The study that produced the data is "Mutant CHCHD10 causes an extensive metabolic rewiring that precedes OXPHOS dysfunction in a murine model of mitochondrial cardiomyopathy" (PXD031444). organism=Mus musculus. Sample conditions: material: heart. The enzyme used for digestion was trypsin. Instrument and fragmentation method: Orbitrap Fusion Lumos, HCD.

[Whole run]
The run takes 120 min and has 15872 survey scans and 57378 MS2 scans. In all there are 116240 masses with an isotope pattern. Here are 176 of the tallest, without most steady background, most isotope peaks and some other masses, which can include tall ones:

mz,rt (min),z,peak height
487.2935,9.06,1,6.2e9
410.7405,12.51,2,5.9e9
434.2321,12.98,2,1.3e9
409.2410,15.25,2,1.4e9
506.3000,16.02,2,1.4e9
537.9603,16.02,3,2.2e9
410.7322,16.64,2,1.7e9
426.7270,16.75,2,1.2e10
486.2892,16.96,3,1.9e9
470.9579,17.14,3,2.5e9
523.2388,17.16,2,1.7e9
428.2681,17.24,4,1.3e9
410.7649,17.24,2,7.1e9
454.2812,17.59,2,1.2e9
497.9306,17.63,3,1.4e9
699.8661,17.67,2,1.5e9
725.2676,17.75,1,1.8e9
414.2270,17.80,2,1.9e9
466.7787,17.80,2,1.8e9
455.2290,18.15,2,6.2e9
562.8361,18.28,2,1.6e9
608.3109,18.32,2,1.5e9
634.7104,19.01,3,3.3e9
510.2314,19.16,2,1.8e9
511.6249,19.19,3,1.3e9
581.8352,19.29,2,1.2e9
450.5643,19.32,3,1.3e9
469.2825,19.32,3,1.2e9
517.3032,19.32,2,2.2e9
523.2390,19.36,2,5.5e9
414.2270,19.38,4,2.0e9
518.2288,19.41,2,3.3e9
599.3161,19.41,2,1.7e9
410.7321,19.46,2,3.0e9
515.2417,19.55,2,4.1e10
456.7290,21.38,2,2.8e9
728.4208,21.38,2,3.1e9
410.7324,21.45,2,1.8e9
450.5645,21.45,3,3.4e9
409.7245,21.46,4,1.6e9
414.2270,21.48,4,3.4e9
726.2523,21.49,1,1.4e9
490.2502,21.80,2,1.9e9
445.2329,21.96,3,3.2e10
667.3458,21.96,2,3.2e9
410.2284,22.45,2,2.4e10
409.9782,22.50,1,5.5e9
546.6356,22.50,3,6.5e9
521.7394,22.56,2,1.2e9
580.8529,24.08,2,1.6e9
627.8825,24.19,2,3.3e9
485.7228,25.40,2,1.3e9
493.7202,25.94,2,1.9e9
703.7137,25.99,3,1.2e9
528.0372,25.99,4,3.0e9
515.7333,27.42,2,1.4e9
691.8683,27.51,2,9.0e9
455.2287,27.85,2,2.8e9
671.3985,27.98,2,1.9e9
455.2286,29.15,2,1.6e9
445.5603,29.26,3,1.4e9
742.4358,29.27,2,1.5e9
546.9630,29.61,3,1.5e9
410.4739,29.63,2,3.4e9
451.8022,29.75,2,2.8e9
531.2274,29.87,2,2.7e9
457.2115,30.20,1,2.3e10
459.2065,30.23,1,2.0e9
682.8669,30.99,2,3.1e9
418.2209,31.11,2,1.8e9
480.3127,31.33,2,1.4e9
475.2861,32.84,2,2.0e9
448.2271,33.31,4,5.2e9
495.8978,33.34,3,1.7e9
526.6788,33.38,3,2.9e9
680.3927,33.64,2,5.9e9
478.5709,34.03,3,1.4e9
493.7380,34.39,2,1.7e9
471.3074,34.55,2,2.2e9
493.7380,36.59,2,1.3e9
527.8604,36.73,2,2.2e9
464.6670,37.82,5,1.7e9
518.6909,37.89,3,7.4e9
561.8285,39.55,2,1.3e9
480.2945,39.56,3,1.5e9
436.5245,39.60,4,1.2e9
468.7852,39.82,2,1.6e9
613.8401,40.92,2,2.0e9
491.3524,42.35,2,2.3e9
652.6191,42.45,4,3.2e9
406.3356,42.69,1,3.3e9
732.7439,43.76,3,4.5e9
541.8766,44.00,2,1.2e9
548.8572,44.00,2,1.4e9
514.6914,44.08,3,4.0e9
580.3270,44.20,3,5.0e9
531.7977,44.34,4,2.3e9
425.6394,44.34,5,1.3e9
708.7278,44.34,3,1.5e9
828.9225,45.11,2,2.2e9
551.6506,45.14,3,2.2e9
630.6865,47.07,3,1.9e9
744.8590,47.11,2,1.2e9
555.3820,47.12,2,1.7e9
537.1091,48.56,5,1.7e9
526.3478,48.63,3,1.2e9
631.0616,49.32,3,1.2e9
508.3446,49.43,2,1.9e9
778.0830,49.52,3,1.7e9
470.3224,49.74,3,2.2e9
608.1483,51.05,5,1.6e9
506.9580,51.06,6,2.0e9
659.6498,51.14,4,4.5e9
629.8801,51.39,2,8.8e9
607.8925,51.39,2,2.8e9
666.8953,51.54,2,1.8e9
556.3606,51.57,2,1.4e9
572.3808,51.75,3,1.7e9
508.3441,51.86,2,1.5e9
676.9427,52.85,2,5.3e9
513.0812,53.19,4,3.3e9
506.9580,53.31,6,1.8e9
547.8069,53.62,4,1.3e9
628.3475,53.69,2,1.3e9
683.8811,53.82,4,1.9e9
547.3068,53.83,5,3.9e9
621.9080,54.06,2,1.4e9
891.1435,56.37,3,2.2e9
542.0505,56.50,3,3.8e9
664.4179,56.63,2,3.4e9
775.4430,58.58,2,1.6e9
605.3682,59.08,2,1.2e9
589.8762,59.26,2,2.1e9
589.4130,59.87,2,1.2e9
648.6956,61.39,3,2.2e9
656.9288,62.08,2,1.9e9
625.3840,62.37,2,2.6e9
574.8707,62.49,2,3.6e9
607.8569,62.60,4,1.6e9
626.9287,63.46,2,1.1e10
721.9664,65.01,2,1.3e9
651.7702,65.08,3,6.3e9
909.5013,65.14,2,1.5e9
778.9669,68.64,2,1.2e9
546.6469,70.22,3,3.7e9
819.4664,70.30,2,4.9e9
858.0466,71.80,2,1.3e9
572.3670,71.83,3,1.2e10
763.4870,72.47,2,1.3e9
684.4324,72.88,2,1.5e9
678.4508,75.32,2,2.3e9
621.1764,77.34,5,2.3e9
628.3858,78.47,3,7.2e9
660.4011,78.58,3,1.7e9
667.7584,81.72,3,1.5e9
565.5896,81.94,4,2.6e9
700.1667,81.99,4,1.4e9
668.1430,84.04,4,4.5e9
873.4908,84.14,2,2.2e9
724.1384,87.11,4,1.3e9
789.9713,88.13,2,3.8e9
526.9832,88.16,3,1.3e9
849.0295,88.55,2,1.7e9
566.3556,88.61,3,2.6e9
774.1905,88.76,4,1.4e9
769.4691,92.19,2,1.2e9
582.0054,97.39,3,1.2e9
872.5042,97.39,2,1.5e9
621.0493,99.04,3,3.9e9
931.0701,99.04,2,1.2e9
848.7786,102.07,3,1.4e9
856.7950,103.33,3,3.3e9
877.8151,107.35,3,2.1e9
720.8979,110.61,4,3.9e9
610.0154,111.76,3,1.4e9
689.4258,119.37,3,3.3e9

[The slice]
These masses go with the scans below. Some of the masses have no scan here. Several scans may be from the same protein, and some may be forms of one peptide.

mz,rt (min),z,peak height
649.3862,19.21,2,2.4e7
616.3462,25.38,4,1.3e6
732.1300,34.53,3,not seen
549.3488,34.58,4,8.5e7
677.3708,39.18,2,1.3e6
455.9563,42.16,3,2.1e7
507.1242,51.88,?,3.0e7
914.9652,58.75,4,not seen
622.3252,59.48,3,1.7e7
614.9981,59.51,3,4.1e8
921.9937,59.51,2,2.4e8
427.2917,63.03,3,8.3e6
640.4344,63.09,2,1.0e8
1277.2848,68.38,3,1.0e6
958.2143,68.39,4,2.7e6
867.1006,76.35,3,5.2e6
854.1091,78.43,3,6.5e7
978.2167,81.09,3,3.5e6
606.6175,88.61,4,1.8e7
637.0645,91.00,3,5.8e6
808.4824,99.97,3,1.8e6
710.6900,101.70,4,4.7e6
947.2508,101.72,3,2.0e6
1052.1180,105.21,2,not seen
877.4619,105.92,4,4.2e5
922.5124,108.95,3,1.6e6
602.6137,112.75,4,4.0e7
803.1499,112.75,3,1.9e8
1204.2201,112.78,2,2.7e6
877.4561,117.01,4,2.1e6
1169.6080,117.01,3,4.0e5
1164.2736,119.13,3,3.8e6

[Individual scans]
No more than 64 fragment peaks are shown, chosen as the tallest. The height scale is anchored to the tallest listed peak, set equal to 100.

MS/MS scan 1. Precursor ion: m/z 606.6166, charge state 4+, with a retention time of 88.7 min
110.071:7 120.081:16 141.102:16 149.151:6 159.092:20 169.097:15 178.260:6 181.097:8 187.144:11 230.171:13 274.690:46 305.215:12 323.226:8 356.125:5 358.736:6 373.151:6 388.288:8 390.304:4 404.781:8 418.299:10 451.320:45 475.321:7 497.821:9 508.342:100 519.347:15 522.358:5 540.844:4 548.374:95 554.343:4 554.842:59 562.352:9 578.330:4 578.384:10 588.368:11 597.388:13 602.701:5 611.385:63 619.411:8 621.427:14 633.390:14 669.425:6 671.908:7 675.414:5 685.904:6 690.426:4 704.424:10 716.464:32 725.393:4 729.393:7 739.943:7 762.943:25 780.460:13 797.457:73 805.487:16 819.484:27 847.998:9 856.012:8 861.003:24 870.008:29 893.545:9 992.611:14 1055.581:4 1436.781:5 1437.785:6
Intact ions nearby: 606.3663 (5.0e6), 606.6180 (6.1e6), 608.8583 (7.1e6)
Candidate sequences:
1. [+304.2071]-GISAFLVPM[+15.9949]PTPGLTLGK[+304.2071] [90%]
2. [+304.2071]-K[+304.2071]AWNIWADIPAPK[+304.2071] with an M+1 precursor [10%]
The evidence is split between these peptides.
Protein: Short-chain specific acyl-CoA dehydrogenase, mitochondrial (Acads, Q07417)
Interpreted peaks (best match): [(120.08, "imm. F"), (305.22, "whole tag"), (451.32, "y1"), (475.32, "b2"), (508.34, "y2"), (562.35, "b3"), (621.43, "y3"), (633.39, "b4"), (780.46, "b5"), (893.55, "b6"), (992.61, "b7")]

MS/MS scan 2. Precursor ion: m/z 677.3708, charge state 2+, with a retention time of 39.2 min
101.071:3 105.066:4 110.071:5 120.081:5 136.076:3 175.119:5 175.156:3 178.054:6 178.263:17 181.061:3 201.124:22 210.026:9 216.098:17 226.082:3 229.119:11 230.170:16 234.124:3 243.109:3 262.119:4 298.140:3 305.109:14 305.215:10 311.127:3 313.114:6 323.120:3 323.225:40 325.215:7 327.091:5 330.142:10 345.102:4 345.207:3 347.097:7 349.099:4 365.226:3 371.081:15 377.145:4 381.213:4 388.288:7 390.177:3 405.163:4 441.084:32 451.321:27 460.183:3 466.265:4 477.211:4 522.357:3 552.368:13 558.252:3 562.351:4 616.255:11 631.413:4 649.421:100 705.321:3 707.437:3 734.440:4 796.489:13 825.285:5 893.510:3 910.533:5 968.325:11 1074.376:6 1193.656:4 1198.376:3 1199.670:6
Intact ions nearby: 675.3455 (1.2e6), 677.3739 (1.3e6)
Candidate sequences:
1. DISQNFPTK[+304.2071] [99%]
Protein: UDP-glucose:glycoprotein glucosyltransferase 1 (Uggt1, Q6P5E4)
Interpreted peaks: [(101.07, "imm. Q"), (120.08, "imm. F"), (201.12, "a2"), (229.12, "b2"), (298.14, "b3-H2O"), (305.22, "whole tag"), (330.14, "internal SQN"), (390.18, "internal QNF"), (451.32, "y1"), (477.21, "internal SQNF"), (552.37, "y2"), (558.25, "b5"), (631.41, "y3-H2O"), (649.42, "y3"), (705.32, "b6"), (796.49, "y4"), (893.51, "y5-NH3"), (910.53, "y5")]

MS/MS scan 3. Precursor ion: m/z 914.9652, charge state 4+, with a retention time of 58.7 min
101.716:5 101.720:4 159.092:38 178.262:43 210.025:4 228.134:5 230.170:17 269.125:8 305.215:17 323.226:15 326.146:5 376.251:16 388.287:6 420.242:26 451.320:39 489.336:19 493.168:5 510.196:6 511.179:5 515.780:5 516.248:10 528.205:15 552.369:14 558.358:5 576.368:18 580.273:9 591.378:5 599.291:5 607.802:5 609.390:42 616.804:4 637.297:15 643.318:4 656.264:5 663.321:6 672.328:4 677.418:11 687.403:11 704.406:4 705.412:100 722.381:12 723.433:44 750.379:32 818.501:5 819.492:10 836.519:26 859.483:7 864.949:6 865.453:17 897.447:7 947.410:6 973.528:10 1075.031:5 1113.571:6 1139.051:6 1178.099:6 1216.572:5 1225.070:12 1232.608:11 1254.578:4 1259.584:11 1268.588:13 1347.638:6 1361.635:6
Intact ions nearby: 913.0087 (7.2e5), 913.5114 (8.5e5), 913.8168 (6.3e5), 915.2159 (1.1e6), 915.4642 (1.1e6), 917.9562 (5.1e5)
Candidate sequences:
1. [+304.2071]-ALSEPGNGSDAGAASTTAREEGDSWVLNGTK[+304.2071] [99%]
Protein: Short-chain specific acyl-CoA dehydrogenase, mitochondrial (Acads, Q07417)
Interpreted peaks: [(159.09, "imm. W"), (228.13, "internal LN"), (269.13, "internal PGN"), (305.22, "whole tag"), (326.15, "internal PGNG"), (376.25, "b1"), (451.32, "y1"), (489.34, "b2"), (528.21, "internal PGNGSD"), (552.37, "y2"), (558.36, "b3-H2O"), (576.37, "b3"), (591.38, "y3-H2O"), (609.39, "y3"), (677.42, "a4"), (687.40, "b4-H2O"), (705.41, "b4"), (723.43, "y4"), (818.50, "y5-H2O"), (819.49, "y5-NH3"), (836.52, "y5"), (859.48, "b6"), (973.53, "b7"), (1113.57, "y18²⁺"), (1139.05, "b21²⁺"), (1216.57, "b23-NH3²⁺"), (1225.07, "b23²⁺"), (1232.61, "b10"), (1259.58, "b24-H2O²⁺"), (1268.59, "b24²⁺"), (1361.64, "b25²⁺")]

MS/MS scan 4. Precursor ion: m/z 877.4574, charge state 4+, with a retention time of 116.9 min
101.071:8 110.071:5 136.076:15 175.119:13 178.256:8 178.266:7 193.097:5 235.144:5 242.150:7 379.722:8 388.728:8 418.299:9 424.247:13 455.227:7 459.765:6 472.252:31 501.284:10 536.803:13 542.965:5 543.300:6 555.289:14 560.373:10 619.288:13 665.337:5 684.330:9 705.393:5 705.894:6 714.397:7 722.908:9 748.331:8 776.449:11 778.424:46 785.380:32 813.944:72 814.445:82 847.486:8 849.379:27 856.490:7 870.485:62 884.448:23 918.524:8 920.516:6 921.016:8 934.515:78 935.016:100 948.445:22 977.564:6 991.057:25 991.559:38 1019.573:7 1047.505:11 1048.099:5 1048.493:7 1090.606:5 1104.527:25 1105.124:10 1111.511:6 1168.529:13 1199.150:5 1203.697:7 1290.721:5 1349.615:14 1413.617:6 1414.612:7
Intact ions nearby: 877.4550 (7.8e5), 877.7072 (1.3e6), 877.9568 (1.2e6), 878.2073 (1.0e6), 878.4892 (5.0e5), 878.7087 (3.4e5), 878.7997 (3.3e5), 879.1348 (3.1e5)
Candidate sequences:
1. [+304.2071]-LAASEAATAISHQAIQILGGMGYVTEM[+15.9949]PAER [99%]
Protein: Short-chain specific acyl-CoA dehydrogenase, mitochondrial (Acads, Q07417)
Interpreted peaks: [(101.07, "imm. Q"), (110.07, "imm. H"), (136.08, "imm. Y"), (175.12, "y1"), (242.15, "internal IQ"), (418.30, "b1"), (455.23, "y4-NH3"), (472.25, "y4"), (555.29, "y5-CH4SO"), (560.37, "b3"), (619.29, "y5"), (684.33, "y6-CH4SO"), (705.39, "b12-H2O²⁺"), (705.89, "b12-H2O²⁺+i"), (714.40, "b12²⁺"), (748.33, "y6"), (776.45, "b5"), (778.42, "b13²⁺"), (785.38, "y7-CH4SO"), (813.94, "b14²⁺"), (814.45, "b14²⁺+i"), (847.49, "b6"), (849.38, "y7"), (870.49, "b15²⁺"), (884.45, "y8-CH4SO"), (918.52, "b7"), (934.52, "b16²⁺"), (935.02, "b16²⁺+i"), (948.45, "y8"), (991.06, "b17²⁺"), (991.56, "b17²⁺+i"), (1019.57, "b8"), (1090.61, "b9"), (1104.53, "y10-CH4SO"), (1111.51, "y9"), (1168.53, "y10"), (1203.70, "b10"), (1290.72, "b11"), (1349.62, "y13-CH4SO"), (1413.62, "y13"), (1414.61, "y13+i")]

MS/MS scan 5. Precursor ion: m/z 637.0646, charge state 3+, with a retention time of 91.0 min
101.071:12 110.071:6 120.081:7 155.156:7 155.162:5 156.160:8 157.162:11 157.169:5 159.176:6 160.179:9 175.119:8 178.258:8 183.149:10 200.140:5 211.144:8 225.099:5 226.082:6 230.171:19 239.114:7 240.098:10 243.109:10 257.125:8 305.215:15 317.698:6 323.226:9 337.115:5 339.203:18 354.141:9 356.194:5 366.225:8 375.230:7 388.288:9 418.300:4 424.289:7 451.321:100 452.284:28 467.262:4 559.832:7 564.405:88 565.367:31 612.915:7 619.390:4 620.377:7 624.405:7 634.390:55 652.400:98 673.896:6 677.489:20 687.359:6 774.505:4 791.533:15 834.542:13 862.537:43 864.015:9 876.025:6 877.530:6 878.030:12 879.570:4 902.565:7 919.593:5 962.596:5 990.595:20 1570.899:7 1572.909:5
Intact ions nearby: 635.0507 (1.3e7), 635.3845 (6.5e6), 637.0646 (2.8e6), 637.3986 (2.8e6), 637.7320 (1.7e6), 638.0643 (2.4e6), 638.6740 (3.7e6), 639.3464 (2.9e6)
Candidate sequences:
1. [+304.2071]-FLSPLQQNLLK[+304.2071] [99%]
Protein: UDP-glucose:glycoprotein glucosyltransferase 1 (Uggt1, Q6P5E4)
Interpreted peaks: [(101.07, "imm. Q"), (120.08, "imm. F"), (183.15, "internal PL-CO"), (211.14, "internal PL"), (243.11, "internal QN"), (257.13, "internal QQ"), (305.22, "whole tag"), (339.20, "internal PLQ"), (356.19, "internal QNL"), (424.29, "a1"), (451.32, "y1"), (452.28, "b1"), (467.26, "internal PLQQ"), (564.41, "y2"), (565.37, "b2"), (624.41, "a3"), (634.39, "b3-H2O"), (652.40, "b3"), (677.49, "y3"), (774.51, "y4-NH3"), (791.53, "y4"), (834.54, "a5"), (862.54, "b5"), (902.57, "y5-NH3"), (919.59, "y5"), (962.60, "a6"), (990.60, "b6")]

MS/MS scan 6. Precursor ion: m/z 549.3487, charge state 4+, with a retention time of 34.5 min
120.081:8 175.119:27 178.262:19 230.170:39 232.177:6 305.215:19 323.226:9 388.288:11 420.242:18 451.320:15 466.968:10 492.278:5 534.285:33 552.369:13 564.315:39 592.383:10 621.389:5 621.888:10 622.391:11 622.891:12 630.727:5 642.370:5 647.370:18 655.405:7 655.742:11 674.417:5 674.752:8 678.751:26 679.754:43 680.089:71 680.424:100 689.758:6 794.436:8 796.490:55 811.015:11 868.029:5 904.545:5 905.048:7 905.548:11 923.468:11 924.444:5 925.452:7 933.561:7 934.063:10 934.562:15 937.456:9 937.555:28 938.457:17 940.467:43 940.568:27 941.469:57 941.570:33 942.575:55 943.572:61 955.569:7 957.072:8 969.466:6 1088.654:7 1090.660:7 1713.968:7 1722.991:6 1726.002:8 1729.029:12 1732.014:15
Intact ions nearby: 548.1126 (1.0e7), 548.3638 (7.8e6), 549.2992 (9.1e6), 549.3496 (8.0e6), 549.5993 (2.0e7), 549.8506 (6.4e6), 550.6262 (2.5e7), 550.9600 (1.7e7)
Candidate sequences:
1. [+304.2071]-DNK[+304.2071]K[+304.2071]PFTK[+304.2071] [90%]
Protein: Short-chain specific acyl-CoA dehydrogenase, mitochondrial (Acads, Q07417)
Interpreted peaks: [(120.08, "imm. F"), (305.22, "whole tag"), (420.24, "b1"), (451.32, "y1"), (466.97, "b4³⁺"), (534.29, "b2"), (552.37, "y2"), (592.38, "y7³⁺"), (796.49, "y4")]

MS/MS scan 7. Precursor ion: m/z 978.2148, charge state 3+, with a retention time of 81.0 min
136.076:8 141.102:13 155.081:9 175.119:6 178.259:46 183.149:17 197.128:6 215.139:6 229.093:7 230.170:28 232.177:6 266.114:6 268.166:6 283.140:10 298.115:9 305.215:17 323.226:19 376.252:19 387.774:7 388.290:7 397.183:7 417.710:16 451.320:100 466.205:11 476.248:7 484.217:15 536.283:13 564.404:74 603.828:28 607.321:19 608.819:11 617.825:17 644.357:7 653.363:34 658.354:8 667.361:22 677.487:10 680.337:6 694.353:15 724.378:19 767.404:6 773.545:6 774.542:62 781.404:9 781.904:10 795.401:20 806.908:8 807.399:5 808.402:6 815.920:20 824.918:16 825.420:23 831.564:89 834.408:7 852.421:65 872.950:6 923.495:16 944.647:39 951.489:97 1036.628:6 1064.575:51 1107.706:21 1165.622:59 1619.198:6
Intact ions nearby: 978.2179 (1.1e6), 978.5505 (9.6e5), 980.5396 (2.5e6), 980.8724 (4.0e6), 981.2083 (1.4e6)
Candidate sequences:
1. [+304.2071]-AC[+57.0215]ASTGVIM[+15.9949]SVNNSLYLGPILK[+304.2071] [99%]
Protein: Short-chain specific acyl-CoA dehydrogenase, mitochondrial (Acads, Q07417)
Interpreted peaks: [(136.08, "imm. Y"), (155.08, "internal GP"), (229.09, "internal NN"), (268.17, "internal LGP"), (305.22, "whole tag"), (376.25, "b1"), (387.77, "y4²⁺"), (451.32, "y1"), (536.28, "b2"), (564.40, "y2"), (607.32, "b3"), (677.49, "y3"), (694.35, "b4"), (767.40, "a5"), (774.54, "y4"), (795.40, "b5"), (831.56, "y5"), (834.41, "b6-H2O"), (852.42, "b6"), (923.50, "a7"), (944.65, "y6"), (951.49, "b7"), (1064.58, "b8"), (1107.71, "y7")]

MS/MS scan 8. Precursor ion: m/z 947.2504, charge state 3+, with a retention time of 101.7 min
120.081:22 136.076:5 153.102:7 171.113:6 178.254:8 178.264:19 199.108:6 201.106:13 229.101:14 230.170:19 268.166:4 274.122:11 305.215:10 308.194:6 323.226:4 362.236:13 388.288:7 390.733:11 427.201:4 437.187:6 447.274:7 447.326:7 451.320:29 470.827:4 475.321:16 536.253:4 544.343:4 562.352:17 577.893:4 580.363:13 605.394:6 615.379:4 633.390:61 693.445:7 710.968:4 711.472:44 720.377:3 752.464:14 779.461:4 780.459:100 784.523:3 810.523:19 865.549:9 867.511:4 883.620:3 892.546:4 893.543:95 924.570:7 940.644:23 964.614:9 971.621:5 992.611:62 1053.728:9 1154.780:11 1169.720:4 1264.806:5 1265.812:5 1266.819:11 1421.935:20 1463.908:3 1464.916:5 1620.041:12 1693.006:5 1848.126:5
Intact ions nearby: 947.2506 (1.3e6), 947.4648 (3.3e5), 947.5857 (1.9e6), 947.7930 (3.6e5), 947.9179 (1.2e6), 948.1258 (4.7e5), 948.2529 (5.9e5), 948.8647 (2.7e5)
Compared with scan 1, this peptide measures about 416.29 Da heavier. Recurring here: scan 1's b2, b3, b4, b5, b6, b7 and y1.
Candidate sequences:
1. [+304.2071]-GISAFLVPMPTPGLTLGK[+304.2071]K[+304.2071] [99%]
Protein: Short-chain specific acyl-CoA dehydrogenase, mitochondrial (Acads, Q07417)
Interpreted peaks: [(120.08, "imm. F"), (171.11, "internal GL"), (199.11, "internal PT"), (201.11, "internal PM-CO"), (229.10, "internal PM"), (268.17, "internal PGL"), (305.22, "whole tag"), (362.24, "b1"), (427.20, "internal PMPT"), (447.33, "a2"), (451.32, "y1"), (470.83, "y3²⁺"), (475.32, "b2"), (544.34, "b3-H2O"), (562.35, "b3"), (577.89, "y5²⁺"), (605.39, "a4"), (615.38, "b4-H2O"), (633.39, "b4"), (711.47, "y8²⁺"), (752.46, "a5"), (780.46, "b5"), (810.52, "y10²⁺"), (865.55, "a6"), (883.62, "y2"), (893.54, "b6"), (924.57, "y12²⁺"), (940.64, "y3"), (964.61, "a7"), (992.61, "b7"), (1053.73, "y4"), (1154.78, "y5"), (1421.94, "y8"), (1620.04, "y10"), (1848.13, "y12")]

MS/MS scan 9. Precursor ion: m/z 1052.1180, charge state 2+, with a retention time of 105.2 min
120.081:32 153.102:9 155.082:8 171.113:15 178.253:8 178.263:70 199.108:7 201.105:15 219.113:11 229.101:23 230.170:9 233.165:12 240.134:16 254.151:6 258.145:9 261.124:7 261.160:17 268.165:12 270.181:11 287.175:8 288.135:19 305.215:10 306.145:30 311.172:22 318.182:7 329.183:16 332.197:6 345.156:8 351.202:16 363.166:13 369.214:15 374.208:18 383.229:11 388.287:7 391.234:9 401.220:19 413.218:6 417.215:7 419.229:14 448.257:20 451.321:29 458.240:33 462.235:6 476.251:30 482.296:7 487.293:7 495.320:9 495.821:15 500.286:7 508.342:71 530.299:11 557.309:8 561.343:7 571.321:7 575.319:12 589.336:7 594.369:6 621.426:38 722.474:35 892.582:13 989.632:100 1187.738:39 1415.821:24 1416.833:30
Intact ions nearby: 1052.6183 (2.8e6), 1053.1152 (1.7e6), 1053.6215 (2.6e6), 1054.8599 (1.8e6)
Compared with scan 1, the neutral mass is about 320.22 Da lighter. Recurring here: that scan's y1, y2 and y3.
Candidate sequences:
1. GISAFLVPMPTPGLTLGK[+304.2071] [99%]
Protein: Short-chain specific acyl-CoA dehydrogenase, mitochondrial (Acads, Q07417)
Interpreted peaks: [(120.08, "imm. F"), (153.10, "b2-H2O"), (155.08, "internal PG"), (171.11, "b2"), (199.11, "internal PT"), (201.11, "internal PM-CO"), (219.11, "internal AF"), (229.10, "internal PM"), (233.17, "internal FL-CO"), (240.13, "b3-H2O"), (258.15, "b3"), (261.16, "internal FL"), (268.17, "internal PGL"), (288.14, "internal SAF-H2O"), (305.22, "whole tag"), (306.15, "internal SAF"), (311.17, "b4-H2O"), (329.18, "b4"), (332.20, "internal AFL"), (369.21, "internal TPGL"), (419.23, "internal ISAF"), (448.26, "a5"), (451.32, "y1"), (458.24, "b5-H2O"), (476.25, "b5"), (482.30, "internal PGLTL"), (508.34, "y2"), (561.34, "a6"), (571.32, "b6-H2O"), (589.34, "b6"), (594.37, "y9²⁺"), (621.43, "y3"), (722.47, "y4"), (892.58, "y6"), (989.63, "y7"), (1187.74, "y9"), (1415.82, "y11"), (1416.83, "y11+i")]

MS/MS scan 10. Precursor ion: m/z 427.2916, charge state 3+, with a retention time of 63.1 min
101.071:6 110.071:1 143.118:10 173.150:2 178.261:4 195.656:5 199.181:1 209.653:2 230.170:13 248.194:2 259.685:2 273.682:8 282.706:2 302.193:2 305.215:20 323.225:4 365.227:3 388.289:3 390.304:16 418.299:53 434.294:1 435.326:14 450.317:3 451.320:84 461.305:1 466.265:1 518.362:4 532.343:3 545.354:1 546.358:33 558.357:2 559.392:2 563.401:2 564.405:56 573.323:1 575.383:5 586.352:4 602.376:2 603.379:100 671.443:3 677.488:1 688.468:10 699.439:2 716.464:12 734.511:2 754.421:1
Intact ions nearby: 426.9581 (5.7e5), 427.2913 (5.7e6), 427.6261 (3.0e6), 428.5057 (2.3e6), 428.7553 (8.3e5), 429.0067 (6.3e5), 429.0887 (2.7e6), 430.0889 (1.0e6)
Candidate sequences:
1. [+304.2071]-LGAGLIK[+304.2071] [95%]
Protein: Lipase maturation factor 1 (Lmf1, Q3U3R4)
Interpreted peaks: [(282.71, "y2²⁺"), (305.22, "whole tag"), (390.30, "a1"), (418.30, "b1"), (434.29, "y1-NH3"), (451.32, "y1"), (518.36, "a3"), (546.36, "b3"), (564.41, "y2"), (575.38, "a4"), (603.38, "b4"), (677.49, "y3"), (688.47, "a5"), (716.46, "b5"), (734.51, "y4")]

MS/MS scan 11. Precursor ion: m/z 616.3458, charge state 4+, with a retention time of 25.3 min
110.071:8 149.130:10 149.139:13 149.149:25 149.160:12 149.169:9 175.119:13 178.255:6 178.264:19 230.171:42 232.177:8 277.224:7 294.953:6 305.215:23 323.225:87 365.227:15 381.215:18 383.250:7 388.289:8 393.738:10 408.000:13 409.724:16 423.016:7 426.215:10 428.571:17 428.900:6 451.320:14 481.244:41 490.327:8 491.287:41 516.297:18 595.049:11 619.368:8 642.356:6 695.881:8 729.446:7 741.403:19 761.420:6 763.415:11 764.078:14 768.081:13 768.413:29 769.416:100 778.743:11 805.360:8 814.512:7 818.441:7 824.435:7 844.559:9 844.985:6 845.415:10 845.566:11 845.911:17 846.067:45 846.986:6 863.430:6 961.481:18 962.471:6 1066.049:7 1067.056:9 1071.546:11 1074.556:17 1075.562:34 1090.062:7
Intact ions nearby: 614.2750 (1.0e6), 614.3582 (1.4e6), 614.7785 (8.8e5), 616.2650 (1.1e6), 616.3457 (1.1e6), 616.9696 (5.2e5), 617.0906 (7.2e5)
Candidate sequences:
1. [+304.2071]-K[+304.2071]LEEEEDSETK[+304.2071]GR [90%]
Protein: Vacuolar protein sorting-associated protein 33B (Vps33b, P59016)
Interpreted peaks: [(175.12, "y1"), (305.22, "whole tag"), (383.25, "y4²⁺"), (490.33, "b3²⁺"), (491.29, "y6²⁺"), (619.37, "b5²⁺"), (741.40, "b7²⁺"), (763.42, "b12³⁺"), (863.43, "y12²⁺")]

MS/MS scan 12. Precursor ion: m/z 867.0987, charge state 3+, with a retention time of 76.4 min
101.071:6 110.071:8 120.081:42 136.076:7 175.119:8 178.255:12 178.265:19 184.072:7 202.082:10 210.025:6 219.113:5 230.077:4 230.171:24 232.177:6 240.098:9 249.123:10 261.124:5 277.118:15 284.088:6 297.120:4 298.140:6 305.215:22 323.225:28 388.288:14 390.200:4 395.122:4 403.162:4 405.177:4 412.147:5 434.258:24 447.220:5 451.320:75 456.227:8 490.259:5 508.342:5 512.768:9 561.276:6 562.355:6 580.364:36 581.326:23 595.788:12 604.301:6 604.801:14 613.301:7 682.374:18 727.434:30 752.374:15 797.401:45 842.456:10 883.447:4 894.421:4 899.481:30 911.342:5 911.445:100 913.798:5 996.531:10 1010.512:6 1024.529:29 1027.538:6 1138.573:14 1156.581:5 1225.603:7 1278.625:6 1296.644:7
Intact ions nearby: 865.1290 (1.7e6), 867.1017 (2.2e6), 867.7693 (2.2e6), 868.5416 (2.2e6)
Candidate sequences:
1. [+304.2071]-EFTDNINSAFEQGDFEK[+304.2071] [99%]
Protein: Iron-sulfur cluster co-chaperone protein HscB (Hscb, Q8K3A0)
Interpreted peaks: [(101.07, "imm. Q"), (120.08, "imm. F"), (184.07, "internal NS-H2O"), (202.08, "internal NS"), (219.11, "internal AF"), (230.08, "internal DN"), (249.12, "internal FT"), (277.12, "internal FE"), (305.22, "whole tag"), (405.18, "internal FEQ"), (434.26, "b1"), (451.32, "y1"), (562.36, "y2-H2O"), (580.36, "y2"), (581.33, "b2"), (682.37, "b3"), (727.43, "y3"), (797.40, "b4"), (842.46, "y4"), (883.45, "a5"), (894.42, "b5-NH3"), (899.48, "y5"), (911.45, "b5"), (996.53, "a6"), (1010.51, "y6-NH3"), (1024.53, "b6"), (1027.54, "y6"), (1138.57, "b7"), (1156.58, "y7"), (1225.60, "b8"), (1278.63, "b9-H2O"), (1296.64, "b9")]

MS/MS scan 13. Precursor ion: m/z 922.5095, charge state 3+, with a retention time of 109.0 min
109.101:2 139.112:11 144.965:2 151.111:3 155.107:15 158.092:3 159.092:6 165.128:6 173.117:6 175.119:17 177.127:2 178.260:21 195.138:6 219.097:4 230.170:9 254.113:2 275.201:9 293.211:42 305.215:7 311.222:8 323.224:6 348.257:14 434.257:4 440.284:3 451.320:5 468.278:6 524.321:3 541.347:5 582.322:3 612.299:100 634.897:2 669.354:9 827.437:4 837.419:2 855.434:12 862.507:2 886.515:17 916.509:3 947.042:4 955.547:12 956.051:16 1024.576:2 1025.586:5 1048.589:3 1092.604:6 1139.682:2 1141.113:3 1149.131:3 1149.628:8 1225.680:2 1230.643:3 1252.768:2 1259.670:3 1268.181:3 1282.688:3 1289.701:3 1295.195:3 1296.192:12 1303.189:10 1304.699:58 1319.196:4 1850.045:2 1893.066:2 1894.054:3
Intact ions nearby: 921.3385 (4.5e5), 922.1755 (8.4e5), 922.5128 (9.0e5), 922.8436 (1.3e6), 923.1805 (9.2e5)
Candidate sequences:
1. [+304.2071]-YNSWPSSLQELLRPTFPGVIR with an M+1 precursor [90%]
Protein: UDP-glucose:glycoprotein glucosyltransferase 1 (Uggt1, Q6P5E4)
Interpreted peaks: [(158.09, "y1-NH3"), (159.09, "imm. W"), (175.12, "y1"), (305.22, "whole tag"), (440.28, "a1"), (468.28, "b1"), (524.32, "y5-NH3"), (541.35, "y5"), (582.32, "b2"), (634.90, "y11²⁺"), (669.35, "b3"), (827.44, "a4"), (837.42, "b4-H2O"), (855.43, "b4"), (886.52, "y8"), (916.51, "p-NH3³⁺"), (947.04, "y17-NH3²⁺"), (955.55, "y17²⁺"), (956.05, "y17²⁺+i"), (1025.59, "y9-NH3"), (1048.59, "y18²⁺"), (1149.13, "y20²⁺"), (1149.63, "y20²⁺+i"), (1230.64, "b19-NH3²⁺"), (1893.07, "y17-NH3"), (1894.05, "y17-NH3+i")]

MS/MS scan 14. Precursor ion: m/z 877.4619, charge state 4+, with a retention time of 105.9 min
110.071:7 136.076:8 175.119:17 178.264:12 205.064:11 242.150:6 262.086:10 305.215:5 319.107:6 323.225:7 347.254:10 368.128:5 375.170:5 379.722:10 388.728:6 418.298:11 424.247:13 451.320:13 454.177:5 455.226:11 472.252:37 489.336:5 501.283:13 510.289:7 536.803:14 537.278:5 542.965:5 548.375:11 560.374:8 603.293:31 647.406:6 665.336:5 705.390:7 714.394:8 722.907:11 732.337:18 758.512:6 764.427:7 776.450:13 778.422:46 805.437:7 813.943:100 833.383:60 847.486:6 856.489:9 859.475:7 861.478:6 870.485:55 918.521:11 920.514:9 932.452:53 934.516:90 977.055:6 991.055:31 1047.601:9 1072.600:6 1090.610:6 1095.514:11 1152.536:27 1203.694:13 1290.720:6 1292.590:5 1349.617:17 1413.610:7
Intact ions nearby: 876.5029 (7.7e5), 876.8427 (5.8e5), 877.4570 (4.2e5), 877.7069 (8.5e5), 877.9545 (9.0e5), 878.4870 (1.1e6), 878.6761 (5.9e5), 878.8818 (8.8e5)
The same precursor as scan 4, but 11 min earlier. A modification may sit on another residue here, which would move the fragments between the two sites. Shared peaks include that scan's b13²⁺, b14²⁺, b15²⁺, b16²⁺, b17²⁺, y1, y4 and y13.
Candidate sequences:
1. [+304.2071]-LAASEAATAISHQAIQILGGM[+15.9949]GYVTEMPAER [90%]
Protein: Short-chain specific acyl-CoA dehydrogenase, mitochondrial (Acads, Q07417)
Interpreted peaks: [(110.07, "imm. H"), (136.08, "imm. Y"), (175.12, "y1"), (205.06, "internal GM[+15.9949]"), (242.15, "internal IQ"), (262.09, "internal GGM[+15.9949]"), (305.22, "whole tag"), (319.11, "internal GGM[+15.9949]G"), (368.13, "internal M[+15.9949]GY"), (375.17, "internal LGGM[+15.9949]"), (418.30, "b1"), (455.23, "y4-NH3"), (472.25, "y4"), (489.34, "b2"), (560.37, "b3"), (603.29, "y5"), (647.41, "b4"), (705.39, "b12-H2O²⁺"), (714.39, "b12²⁺"), (732.34, "y6"), (776.45, "b5"), (778.42, "b13²⁺"), (805.44, "b14-NH3²⁺"), (813.94, "b14²⁺"), (833.38, "y7"), (847.49, "b6"), (861.48, "b15-H2O²⁺"), (870.49, "b15²⁺"), (918.52, "b7"), (932.45, "y8"), (934.52, "b16²⁺"), (991.06, "b17²⁺"), (1047.60, "b18²⁺"), (1072.60, "b9-H2O"), (1090.61, "b9"), (1095.51, "y9"), (1152.54, "y10"), (1203.69, "b10"), (1290.72, "b11"), (1292.59, "y12-CH4SO"), (1349.62, "y13-CH4SO"), (1413.61, "y13")]

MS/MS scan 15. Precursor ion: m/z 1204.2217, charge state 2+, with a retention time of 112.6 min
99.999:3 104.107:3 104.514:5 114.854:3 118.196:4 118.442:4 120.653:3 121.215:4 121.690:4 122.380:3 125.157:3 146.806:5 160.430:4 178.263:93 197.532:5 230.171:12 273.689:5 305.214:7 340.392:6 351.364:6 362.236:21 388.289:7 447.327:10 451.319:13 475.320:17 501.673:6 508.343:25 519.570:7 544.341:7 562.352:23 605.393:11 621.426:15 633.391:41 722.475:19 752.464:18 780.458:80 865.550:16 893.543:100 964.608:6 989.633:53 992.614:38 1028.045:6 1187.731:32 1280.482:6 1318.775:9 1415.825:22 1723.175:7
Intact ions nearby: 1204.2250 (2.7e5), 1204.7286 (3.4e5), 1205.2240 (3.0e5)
Against scan 9, this peptide measures about 304.21 Da heavier. Recurring here: that scan's y1, y2, y3, y4, y7, y9 and y11. Moved by the same mass: that scan's b2 to 475.32, b3 to 562.35, b4 to 633.39, b5 to 780.46, b6 to 893.54.
Candidate sequences:
1. [+304.2071]-GISAFLVPMPTPGLTLGK[+304.2071] [99%]
Protein: Short-chain specific acyl-CoA dehydrogenase, mitochondrial (Acads, Q07417)
Interpreted peaks: [(305.21, "whole tag"), (362.24, "b1"), (447.33, "a2"), (451.32, "y1"), (475.32, "b2"), (508.34, "y2"), (544.34, "b3-H2O"), (562.35, "b3"), (605.39, "a4"), (621.43, "y3"), (633.39, "b4"), (722.48, "y4"), (752.46, "a5"), (780.46, "b5"), (865.55, "a6"), (893.54, "b6"), (989.63, "y7"), (992.61, "b7"), (1187.73, "y9"), (1318.78, "y10"), (1415.83, "y11")]

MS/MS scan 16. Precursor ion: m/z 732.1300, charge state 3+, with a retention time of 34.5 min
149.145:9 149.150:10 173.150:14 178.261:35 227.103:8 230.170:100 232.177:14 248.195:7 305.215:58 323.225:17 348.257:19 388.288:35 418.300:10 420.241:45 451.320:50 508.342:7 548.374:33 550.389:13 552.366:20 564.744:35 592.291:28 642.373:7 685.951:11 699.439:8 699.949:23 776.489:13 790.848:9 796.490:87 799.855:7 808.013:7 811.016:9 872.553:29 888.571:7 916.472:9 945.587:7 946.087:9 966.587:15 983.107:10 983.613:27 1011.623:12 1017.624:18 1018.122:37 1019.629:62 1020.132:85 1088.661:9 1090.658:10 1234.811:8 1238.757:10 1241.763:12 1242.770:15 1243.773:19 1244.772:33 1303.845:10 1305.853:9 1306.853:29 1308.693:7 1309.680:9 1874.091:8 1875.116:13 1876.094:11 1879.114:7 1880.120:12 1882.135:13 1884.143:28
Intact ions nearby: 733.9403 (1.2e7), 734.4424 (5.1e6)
Same neutral mass as scan 6, in a different charge state and at about the same time. Shared peaks include that scan's b1, y1, y2 and y4.
Candidate sequences:
1. [+304.2071]-DNK[+304.2071]K[+304.2071]PFTK[+304.2071] [99%]
Protein: Short-chain specific acyl-CoA dehydrogenase, mitochondrial (Acads, Q07417)
Interpreted peaks: [(305.22, "whole tag"), (420.24, "b1"), (451.32, "y1"), (552.37, "y2"), (699.44, "y3"), (699.95, "b4²⁺"), (796.49, "y4"), (966.59, "b3")]

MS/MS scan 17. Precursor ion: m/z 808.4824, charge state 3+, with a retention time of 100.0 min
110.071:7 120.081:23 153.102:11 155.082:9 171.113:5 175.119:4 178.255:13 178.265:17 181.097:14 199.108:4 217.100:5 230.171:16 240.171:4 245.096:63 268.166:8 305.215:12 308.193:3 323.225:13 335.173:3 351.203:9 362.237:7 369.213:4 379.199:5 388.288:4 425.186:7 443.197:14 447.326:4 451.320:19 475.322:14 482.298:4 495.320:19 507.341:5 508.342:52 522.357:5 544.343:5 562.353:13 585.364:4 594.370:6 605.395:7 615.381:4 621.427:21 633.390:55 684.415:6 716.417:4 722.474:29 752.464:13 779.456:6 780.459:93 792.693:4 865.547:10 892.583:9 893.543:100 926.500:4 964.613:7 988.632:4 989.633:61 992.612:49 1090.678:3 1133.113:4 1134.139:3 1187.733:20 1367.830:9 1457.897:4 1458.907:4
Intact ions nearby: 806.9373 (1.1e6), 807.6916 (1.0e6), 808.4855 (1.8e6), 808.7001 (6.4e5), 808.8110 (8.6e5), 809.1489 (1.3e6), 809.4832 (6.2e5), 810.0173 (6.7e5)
Same neutral mass as scan 1, at another charge, but 11 min later. Shared peaks include that scan's b3, b4, b5, b6, b7, y1, y2 and y3.
Candidate sequences:
1. [+304.2071]-GISAFLVPM[+15.9949]PTPGLTLGK[+304.2071] [99%]
Protein: Short-chain specific acyl-CoA dehydrogenase, mitochondrial (Acads, Q07417)
Interpreted peaks: [(120.08, "imm. F"), (155.08, "internal PG"), (171.11, "internal GL"), (181.10, "internal PT-H2O"), (199.11, "internal PT"), (217.10, "internal PM[+15.9949]-CO"), (245.10, "internal PM[+15.9949]"), (268.17, "internal PGL"), (305.22, "whole tag"), (362.24, "b1"), (369.21, "internal TPGL"), (443.20, "internal PM[+15.9949]PT"), (447.33, "a2"), (451.32, "y1"), (475.32, "b2"), (482.30, "internal PGLTL"), (495.32, "y7²⁺"), (508.34, "y2"), (544.34, "b3-H2O"), (562.35, "b3"), (585.36, "y9-H2O²⁺"), (594.37, "y9²⁺"), (605.40, "a4"), (615.38, "b4-H2O"), (621.43, "y3"), (633.39, "b4"), (684.42, "y11-CH4SO²⁺"), (716.42, "y11²⁺"), (722.47, "y4"), (752.46, "a5"), (780.46, "b5"), (865.55, "a6"), (892.58, "y6"), (893.54, "b6"), (964.61, "a7"), (989.63, "y7"), (992.61, "b7"), (1090.68, "y8"), (1187.73, "y9"), (1367.83, "y11-CH4SO")]

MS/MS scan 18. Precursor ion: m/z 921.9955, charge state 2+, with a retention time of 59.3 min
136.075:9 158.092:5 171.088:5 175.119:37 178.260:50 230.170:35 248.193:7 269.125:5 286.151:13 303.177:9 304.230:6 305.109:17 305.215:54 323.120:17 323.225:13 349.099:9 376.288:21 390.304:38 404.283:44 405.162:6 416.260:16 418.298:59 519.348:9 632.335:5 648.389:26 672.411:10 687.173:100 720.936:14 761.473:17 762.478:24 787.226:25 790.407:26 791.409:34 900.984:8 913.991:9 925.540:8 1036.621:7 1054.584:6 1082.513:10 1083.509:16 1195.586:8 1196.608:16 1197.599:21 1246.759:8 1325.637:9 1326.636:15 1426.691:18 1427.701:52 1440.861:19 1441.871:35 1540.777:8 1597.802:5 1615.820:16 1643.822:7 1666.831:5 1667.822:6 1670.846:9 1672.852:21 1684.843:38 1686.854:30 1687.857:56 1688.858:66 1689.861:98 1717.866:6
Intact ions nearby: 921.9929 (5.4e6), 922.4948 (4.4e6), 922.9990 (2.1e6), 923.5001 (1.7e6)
Candidate sequences:
1. [+304.2071]-ITEIYEGTSEIQR [99%]
Protein: Short-chain specific acyl-CoA dehydrogenase, mitochondrial (Acads, Q07417)
Interpreted peaks: [(136.08, "imm. Y"), (158.09, "y1-NH3"), (175.12, "y1"), (286.15, "y2-NH3"), (303.18, "y2"), (305.22, "whole tag"), (390.30, "a1"), (416.26, "y3"), (418.30, "b1"), (519.35, "b2"), (632.34, "y5"), (648.39, "b3"), (761.47, "b4"), (790.41, "y7"), (1082.51, "y9"), (1195.59, "y10")]

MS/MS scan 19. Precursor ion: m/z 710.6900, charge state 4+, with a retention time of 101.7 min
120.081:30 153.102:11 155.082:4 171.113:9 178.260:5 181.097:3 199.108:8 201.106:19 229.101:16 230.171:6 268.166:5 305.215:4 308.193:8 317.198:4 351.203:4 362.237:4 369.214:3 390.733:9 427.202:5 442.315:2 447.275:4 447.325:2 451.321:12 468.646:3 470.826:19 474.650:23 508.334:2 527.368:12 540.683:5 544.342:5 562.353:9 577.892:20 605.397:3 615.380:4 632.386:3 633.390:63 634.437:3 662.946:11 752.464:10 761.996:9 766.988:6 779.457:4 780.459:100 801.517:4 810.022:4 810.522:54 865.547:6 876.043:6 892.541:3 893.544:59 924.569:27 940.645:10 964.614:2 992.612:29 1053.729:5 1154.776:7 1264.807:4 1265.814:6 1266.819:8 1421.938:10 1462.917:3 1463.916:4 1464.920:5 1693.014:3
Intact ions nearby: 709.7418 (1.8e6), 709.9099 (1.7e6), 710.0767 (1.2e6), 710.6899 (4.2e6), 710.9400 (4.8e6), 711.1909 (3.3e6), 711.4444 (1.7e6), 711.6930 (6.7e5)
The same neutral mass as scan 8, in a different charge state and at about the same time. Shared peaks include scan 8's y3, y3²⁺, y4, y5, y5²⁺, y8, y10²⁺ and y12²⁺.
Candidate sequences:
1. [+304.2071]-GISAFLVPMPTPGLTLGK[+304.2071]K[+304.2071] [99%]
Protein: Short-chain specific acyl-CoA dehydrogenase, mitochondrial (Acads, Q07417)
Interpreted peaks: [(120.08, "imm. F"), (155.08, "internal PG"), (171.11, "internal GL"), (181.10, "internal PT-H2O"), (199.11, "internal PT"), (201.11, "internal PM-CO"), (229.10, "internal PM"), (268.17, "internal PGL"), (305.22, "whole tag"), (362.24, "b1"), (369.21, "internal TPGL"), (427.20, "internal PMPT"), (442.32, "y2²⁺"), (447.33, "a2"), (451.32, "y1"), (470.83, "y3²⁺"), (474.65, "y8³⁺"), (508.33, "y9³⁺"), (527.37, "y4²⁺"), (540.68, "y10³⁺"), (544.34, "b3-H2O"), (562.35, "b3"), (577.89, "y5²⁺"), (605.40, "a4"), (615.38, "b4-H2O"), (633.39, "b4"), (634.44, "y6²⁺"), (662.95, "y7²⁺"), (752.46, "a5"), (762.00, "y9²⁺"), (780.46, "b5"), (801.52, "y10-H2O²⁺"), (810.52, "y10²⁺"), (865.55, "a6"), (876.04, "y11²⁺"), (893.54, "b6"), (924.57, "y12²⁺"), (940.65, "y3"), (964.61, "a7"), (992.61, "b7"), (1053.73, "y4"), (1154.78, "y5"), (1421.94, "y8")]

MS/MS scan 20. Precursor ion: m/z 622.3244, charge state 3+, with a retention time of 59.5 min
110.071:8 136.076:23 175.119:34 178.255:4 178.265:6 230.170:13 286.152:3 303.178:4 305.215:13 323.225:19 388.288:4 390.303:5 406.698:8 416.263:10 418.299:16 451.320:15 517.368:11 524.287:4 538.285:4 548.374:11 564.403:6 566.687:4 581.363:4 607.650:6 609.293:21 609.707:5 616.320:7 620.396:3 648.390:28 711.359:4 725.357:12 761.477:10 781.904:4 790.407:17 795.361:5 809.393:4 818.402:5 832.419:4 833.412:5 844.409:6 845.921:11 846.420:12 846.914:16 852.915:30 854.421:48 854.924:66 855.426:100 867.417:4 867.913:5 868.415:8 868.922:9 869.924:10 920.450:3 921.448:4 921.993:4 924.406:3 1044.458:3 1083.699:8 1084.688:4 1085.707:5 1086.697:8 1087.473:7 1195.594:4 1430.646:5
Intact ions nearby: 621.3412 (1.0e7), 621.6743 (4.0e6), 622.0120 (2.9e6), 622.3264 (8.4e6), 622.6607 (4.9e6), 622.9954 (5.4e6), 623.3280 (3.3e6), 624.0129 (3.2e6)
Relative to scan 18, this peptide measures about 21.97 Da heavier. Recurring here: that scan's b1, b3, b4, y1, y2, y3 and y7.
Candidate sequences:
1. [+304.2071]-ITEIYEGTSEIQR and a sodium ion in place of a proton (+21.982 Da), position not fixed by the fragments [90%]
Protein: Short-chain specific acyl-CoA dehydrogenase, mitochondrial (Acads, Q07417)
Interpreted peaks: [(136.08, "imm. Y"), (175.12, "y1"), (286.15, "y2-NH3"), (303.18, "y2"), (305.22, "whole tag"), (390.30, "a1"), (416.26, "y3"), (418.30, "b1"), (609.29, "y10²⁺"), (616.32, "p-H2O³⁺"), (620.40, "a3"), (648.39, "b3"), (761.48, "b4"), (790.41, "y7"), (924.41, "y8-NH3"), (1087.47, "y9-NH3"), (1430.65, "y12-NH3")]

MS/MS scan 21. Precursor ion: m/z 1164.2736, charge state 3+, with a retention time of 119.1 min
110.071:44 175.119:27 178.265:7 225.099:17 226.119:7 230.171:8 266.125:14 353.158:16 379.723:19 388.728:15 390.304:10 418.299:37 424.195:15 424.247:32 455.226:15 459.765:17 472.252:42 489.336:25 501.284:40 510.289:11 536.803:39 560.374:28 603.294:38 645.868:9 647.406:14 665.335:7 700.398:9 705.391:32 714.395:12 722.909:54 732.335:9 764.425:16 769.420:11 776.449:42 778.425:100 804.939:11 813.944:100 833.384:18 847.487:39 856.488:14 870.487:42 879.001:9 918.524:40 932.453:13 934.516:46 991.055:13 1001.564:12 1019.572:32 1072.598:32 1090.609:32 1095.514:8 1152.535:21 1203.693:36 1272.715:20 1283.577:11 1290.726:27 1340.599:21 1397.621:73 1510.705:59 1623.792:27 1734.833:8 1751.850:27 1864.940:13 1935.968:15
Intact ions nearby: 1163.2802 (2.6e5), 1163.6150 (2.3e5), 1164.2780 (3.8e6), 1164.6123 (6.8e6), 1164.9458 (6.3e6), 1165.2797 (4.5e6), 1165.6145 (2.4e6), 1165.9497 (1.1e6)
Compared with scan 4, this peptide measures about 16.00 Da lighter. Shared peaks include scan 4's b12²⁺, b13²⁺, b14²⁺, b15²⁺, b16²⁺, b17²⁺, y1 and y4. Shifted by that mass: scan 4's y5 to 603.29, y6 to 732.34, y7 to 833.38, y8 to 932.45, y9 to 1095.51.
Candidate sequences:
1. [+304.2071]-LAASEAATAISHQAIQILGGMGYVTEMPAER [99%]
Protein: Short-chain specific acyl-CoA dehydrogenase, mitochondrial (Acads, Q07417)
Interpreted peaks: [(110.07, "imm. H"), (175.12, "y1"), (225.10, "internal SH"), (266.13, "internal HQ"), (353.16, "internal SHQ"), (390.30, "a1"), (418.30, "b1"), (424.20, "internal SHQA"), (455.23, "y4-NH3"), (472.25, "y4"), (489.34, "b2"), (560.37, "b3"), (603.29, "y5"), (647.41, "b4"), (705.39, "b12-H2O²⁺"), (714.40, "b12²⁺"), (732.34, "y6"), (769.42, "b13-H2O²⁺"), (776.45, "b5"), (778.43, "b13²⁺"), (804.94, "b14-H2O²⁺"), (813.94, "b14²⁺"), (833.38, "y7"), (847.49, "b6"), (870.49, "b15²⁺"), (918.52, "b7"), (932.45, "y8"), (934.52, "b16²⁺"), (991.06, "b17²⁺"), (1001.56, "b8-H2O"), (1019.57, "b8"), (1072.60, "b9-H2O"), (1090.61, "b9"), (1095.51, "y9"), (1152.54, "y10"), (1203.69, "b10"), (1272.72, "b11-H2O"), (1283.58, "y11"), (1290.73, "b11"), (1340.60, "y12"), (1397.62, "y13"), (1510.71, "y14"), (1623.79, "y15"), (1734.83, "y16-NH3"), (1751.85, "y16"), (1864.94, "y17"), (1935.97, "y18")]

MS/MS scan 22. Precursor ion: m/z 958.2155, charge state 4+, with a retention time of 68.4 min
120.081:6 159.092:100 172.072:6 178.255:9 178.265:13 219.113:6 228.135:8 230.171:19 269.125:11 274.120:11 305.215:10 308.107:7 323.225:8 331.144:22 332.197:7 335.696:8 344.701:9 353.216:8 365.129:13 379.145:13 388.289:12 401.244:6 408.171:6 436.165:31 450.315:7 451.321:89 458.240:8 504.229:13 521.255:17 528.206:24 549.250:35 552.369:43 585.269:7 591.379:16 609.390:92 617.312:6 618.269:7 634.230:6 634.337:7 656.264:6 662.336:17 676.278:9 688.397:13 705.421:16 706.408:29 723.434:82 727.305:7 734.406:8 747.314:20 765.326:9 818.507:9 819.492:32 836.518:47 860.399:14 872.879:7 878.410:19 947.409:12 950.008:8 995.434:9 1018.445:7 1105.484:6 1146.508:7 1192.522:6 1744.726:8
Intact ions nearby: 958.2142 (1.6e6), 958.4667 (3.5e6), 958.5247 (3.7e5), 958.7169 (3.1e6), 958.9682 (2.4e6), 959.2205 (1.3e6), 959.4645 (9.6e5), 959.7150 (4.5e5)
Compared with scan 3, the neutral mass is about 173.00 Da heavier. The peaks in common include that scan's y1, y2, y3, y4 and y5. Moved by the same mass: scan 3's b1 to 549.25 (b5 here), b2 to 662.34 (b6 here), b4 to 878.41 (b8 here).
Candidate sequences:
1. IGC[+57.0215]FALSEPGNGSDAGAASTTAREEGDSWVLNGTK[+304.2071] [90%]
Protein: Short-chain specific acyl-CoA dehydrogenase, mitochondrial (Acads, Q07417)
Interpreted peaks: [(120.08, "imm. F"), (159.09, "imm. W"), (172.07, "internal GN"), (219.11, "internal FA"), (228.14, "internal LN"), (269.13, "internal PGN"), (274.12, "internal SW"), (305.22, "whole tag"), (308.11, "internal C[+57.0215]F"), (331.14, "b3"), (332.20, "internal FAL"), (353.22, "y4-H2O²⁺"), (365.13, "internal GC[+57.0215]F"), (379.15, "internal C[+57.0215]FA"), (436.17, "internal GC[+57.0215]FA"), (451.32, "y1"), (458.24, "internal TARE"), (521.26, "a5"), (528.21, "internal PGNGSD"), (549.25, "b5"), (552.37, "y2"), (591.38, "y3-H2O"), (609.39, "y3"), (634.34, "a6"), (662.34, "b6"), (705.42, "y4-H2O"), (706.41, "y4-NH3"), (723.43, "y4"), (818.51, "y5-H2O"), (819.49, "y5-NH3"), (836.52, "y5"), (860.40, "b8-H2O"), (878.41, "b8")]

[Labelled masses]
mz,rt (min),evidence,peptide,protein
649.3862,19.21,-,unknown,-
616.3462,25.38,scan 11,[+304.2071]-K[+304.2071]LEEEEDSETK[+304.2071]GR,Vps33b
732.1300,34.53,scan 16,[+304.2071]-DNK[+304.2071]K[+304.2071]PFTK[+304.2071],Acads
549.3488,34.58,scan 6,[+304.2071]-DNK[+304.2071]K[+304.2071]PFTK[+304.2071],Acads
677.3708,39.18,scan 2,DISQNFPTK[+304.2071],Uggt1
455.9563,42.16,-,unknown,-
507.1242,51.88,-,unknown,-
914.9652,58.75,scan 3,[+304.2071]-ALSEPGNGSDAGAASTTAREEGDSWVLNGTK[+304.2071],Acads
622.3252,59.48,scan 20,"[+304.2071]-ITEIYEGTSEIQR plus a sodium ion in place of a proton (+21.982 Da), site not determined",Acads
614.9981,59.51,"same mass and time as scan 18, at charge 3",[+304.2071]-ITEIYEGTSEIQR,Acads
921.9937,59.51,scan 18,[+304.2071]-ITEIYEGTSEIQR,Acads
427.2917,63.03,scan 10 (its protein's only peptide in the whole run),[+304.2071]-LGAGLIK[+304.2071],Lmf1 (rests on one peptide)
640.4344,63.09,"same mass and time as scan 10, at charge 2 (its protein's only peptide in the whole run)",[+304.2071]-LGAGLIK[+304.2071],Lmf1 (rests on one peptide)
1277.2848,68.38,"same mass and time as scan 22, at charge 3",IGC[+57.0215]FALSEPGNGSDAGAASTTAREEGDSWVLNGTK[+304.2071],Acads
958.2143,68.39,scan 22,IGC[+57.0215]FALSEPGNGSDAGAASTTAREEGDSWVLNGTK[+304.2071],Acads
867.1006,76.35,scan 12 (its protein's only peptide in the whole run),[+304.2071]-EFTDNINSAFEQGDFEK[+304.2071],Hscb (rests on one peptide)
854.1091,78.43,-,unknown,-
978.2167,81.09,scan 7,[+304.2071]-AC[+57.0215]ASTGVIM[+15.9949]SVNNSLYLGPILK[+304.2071],Acads
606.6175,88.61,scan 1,[+304.2071]-GISAFLVPM[+15.9949]PTPGLTLGK[+304.2071],Acads
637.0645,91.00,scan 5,[+304.2071]-FLSPLQQNLLK[+304.2071],Uggt1
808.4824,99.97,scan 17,[+304.2071]-GISAFLVPM[+15.9949]PTPGLTLGK[+304.2071],Acads
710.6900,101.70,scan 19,[+304.2071]-GISAFLVPMPTPGLTLGK[+304.2071]K[+304.2071],Acads
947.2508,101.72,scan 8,[+304.2071]-GISAFLVPMPTPGLTLGK[+304.2071]K[+304.2071],Acads
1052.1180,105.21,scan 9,GISAFLVPMPTPGLTLGK[+304.2071],Acads
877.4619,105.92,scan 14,[+304.2071]-LAASEAATAISHQAIQILGGM[+15.9949]GYVTEMPAER,Acads
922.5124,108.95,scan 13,[+304.2071]-YNSWPSSLQELLRPTFPGVIR with an M+1 precursor,Uggt1
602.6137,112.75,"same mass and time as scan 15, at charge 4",[+304.2071]-GISAFLVPMPTPGLTLGK[+304.2071],Acads
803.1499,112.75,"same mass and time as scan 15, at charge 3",[+304.2071]-GISAFLVPMPTPGLTLGK[+304.2071],Acads
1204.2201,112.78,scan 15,[+304.2071]-GISAFLVPMPTPGLTLGK[+304.2071],Acads
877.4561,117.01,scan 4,[+304.2071]-LAASEAATAISHQAIQILGGMGYVTEM[+15.9949]PAER,Acads
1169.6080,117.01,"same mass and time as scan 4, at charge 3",[+304.2071]-LAASEAATAISHQAIQILGGMGYVTEM[+15.9949]PAER,Acads
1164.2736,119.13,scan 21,[+304.2071]-LAASEAATAISHQAIQILGGMGYVTEMPAER,Acads

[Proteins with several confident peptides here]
- Scans 1, 3, 4, 6, 7, 8, 9, 14, 15, 16, 17, 18, 19, 20, 21 and 22: 8 peptides of Short-chain specific acyl-CoA dehydrogenase, mitochondrial (Acads, Q07417). These scans cover residues 108-129, 149-183, 209-227, 336-343, 350-380 and 387-399 of its 412 residues.
- Scans 2, 5 and 13: 3 peptides of UDP-glucose:glycoprotein glucosyltransferase 1 (Uggt1, Q6P5E4). These scans cover residues 109-119, 348-356 and 470-490 of its 1551 residues.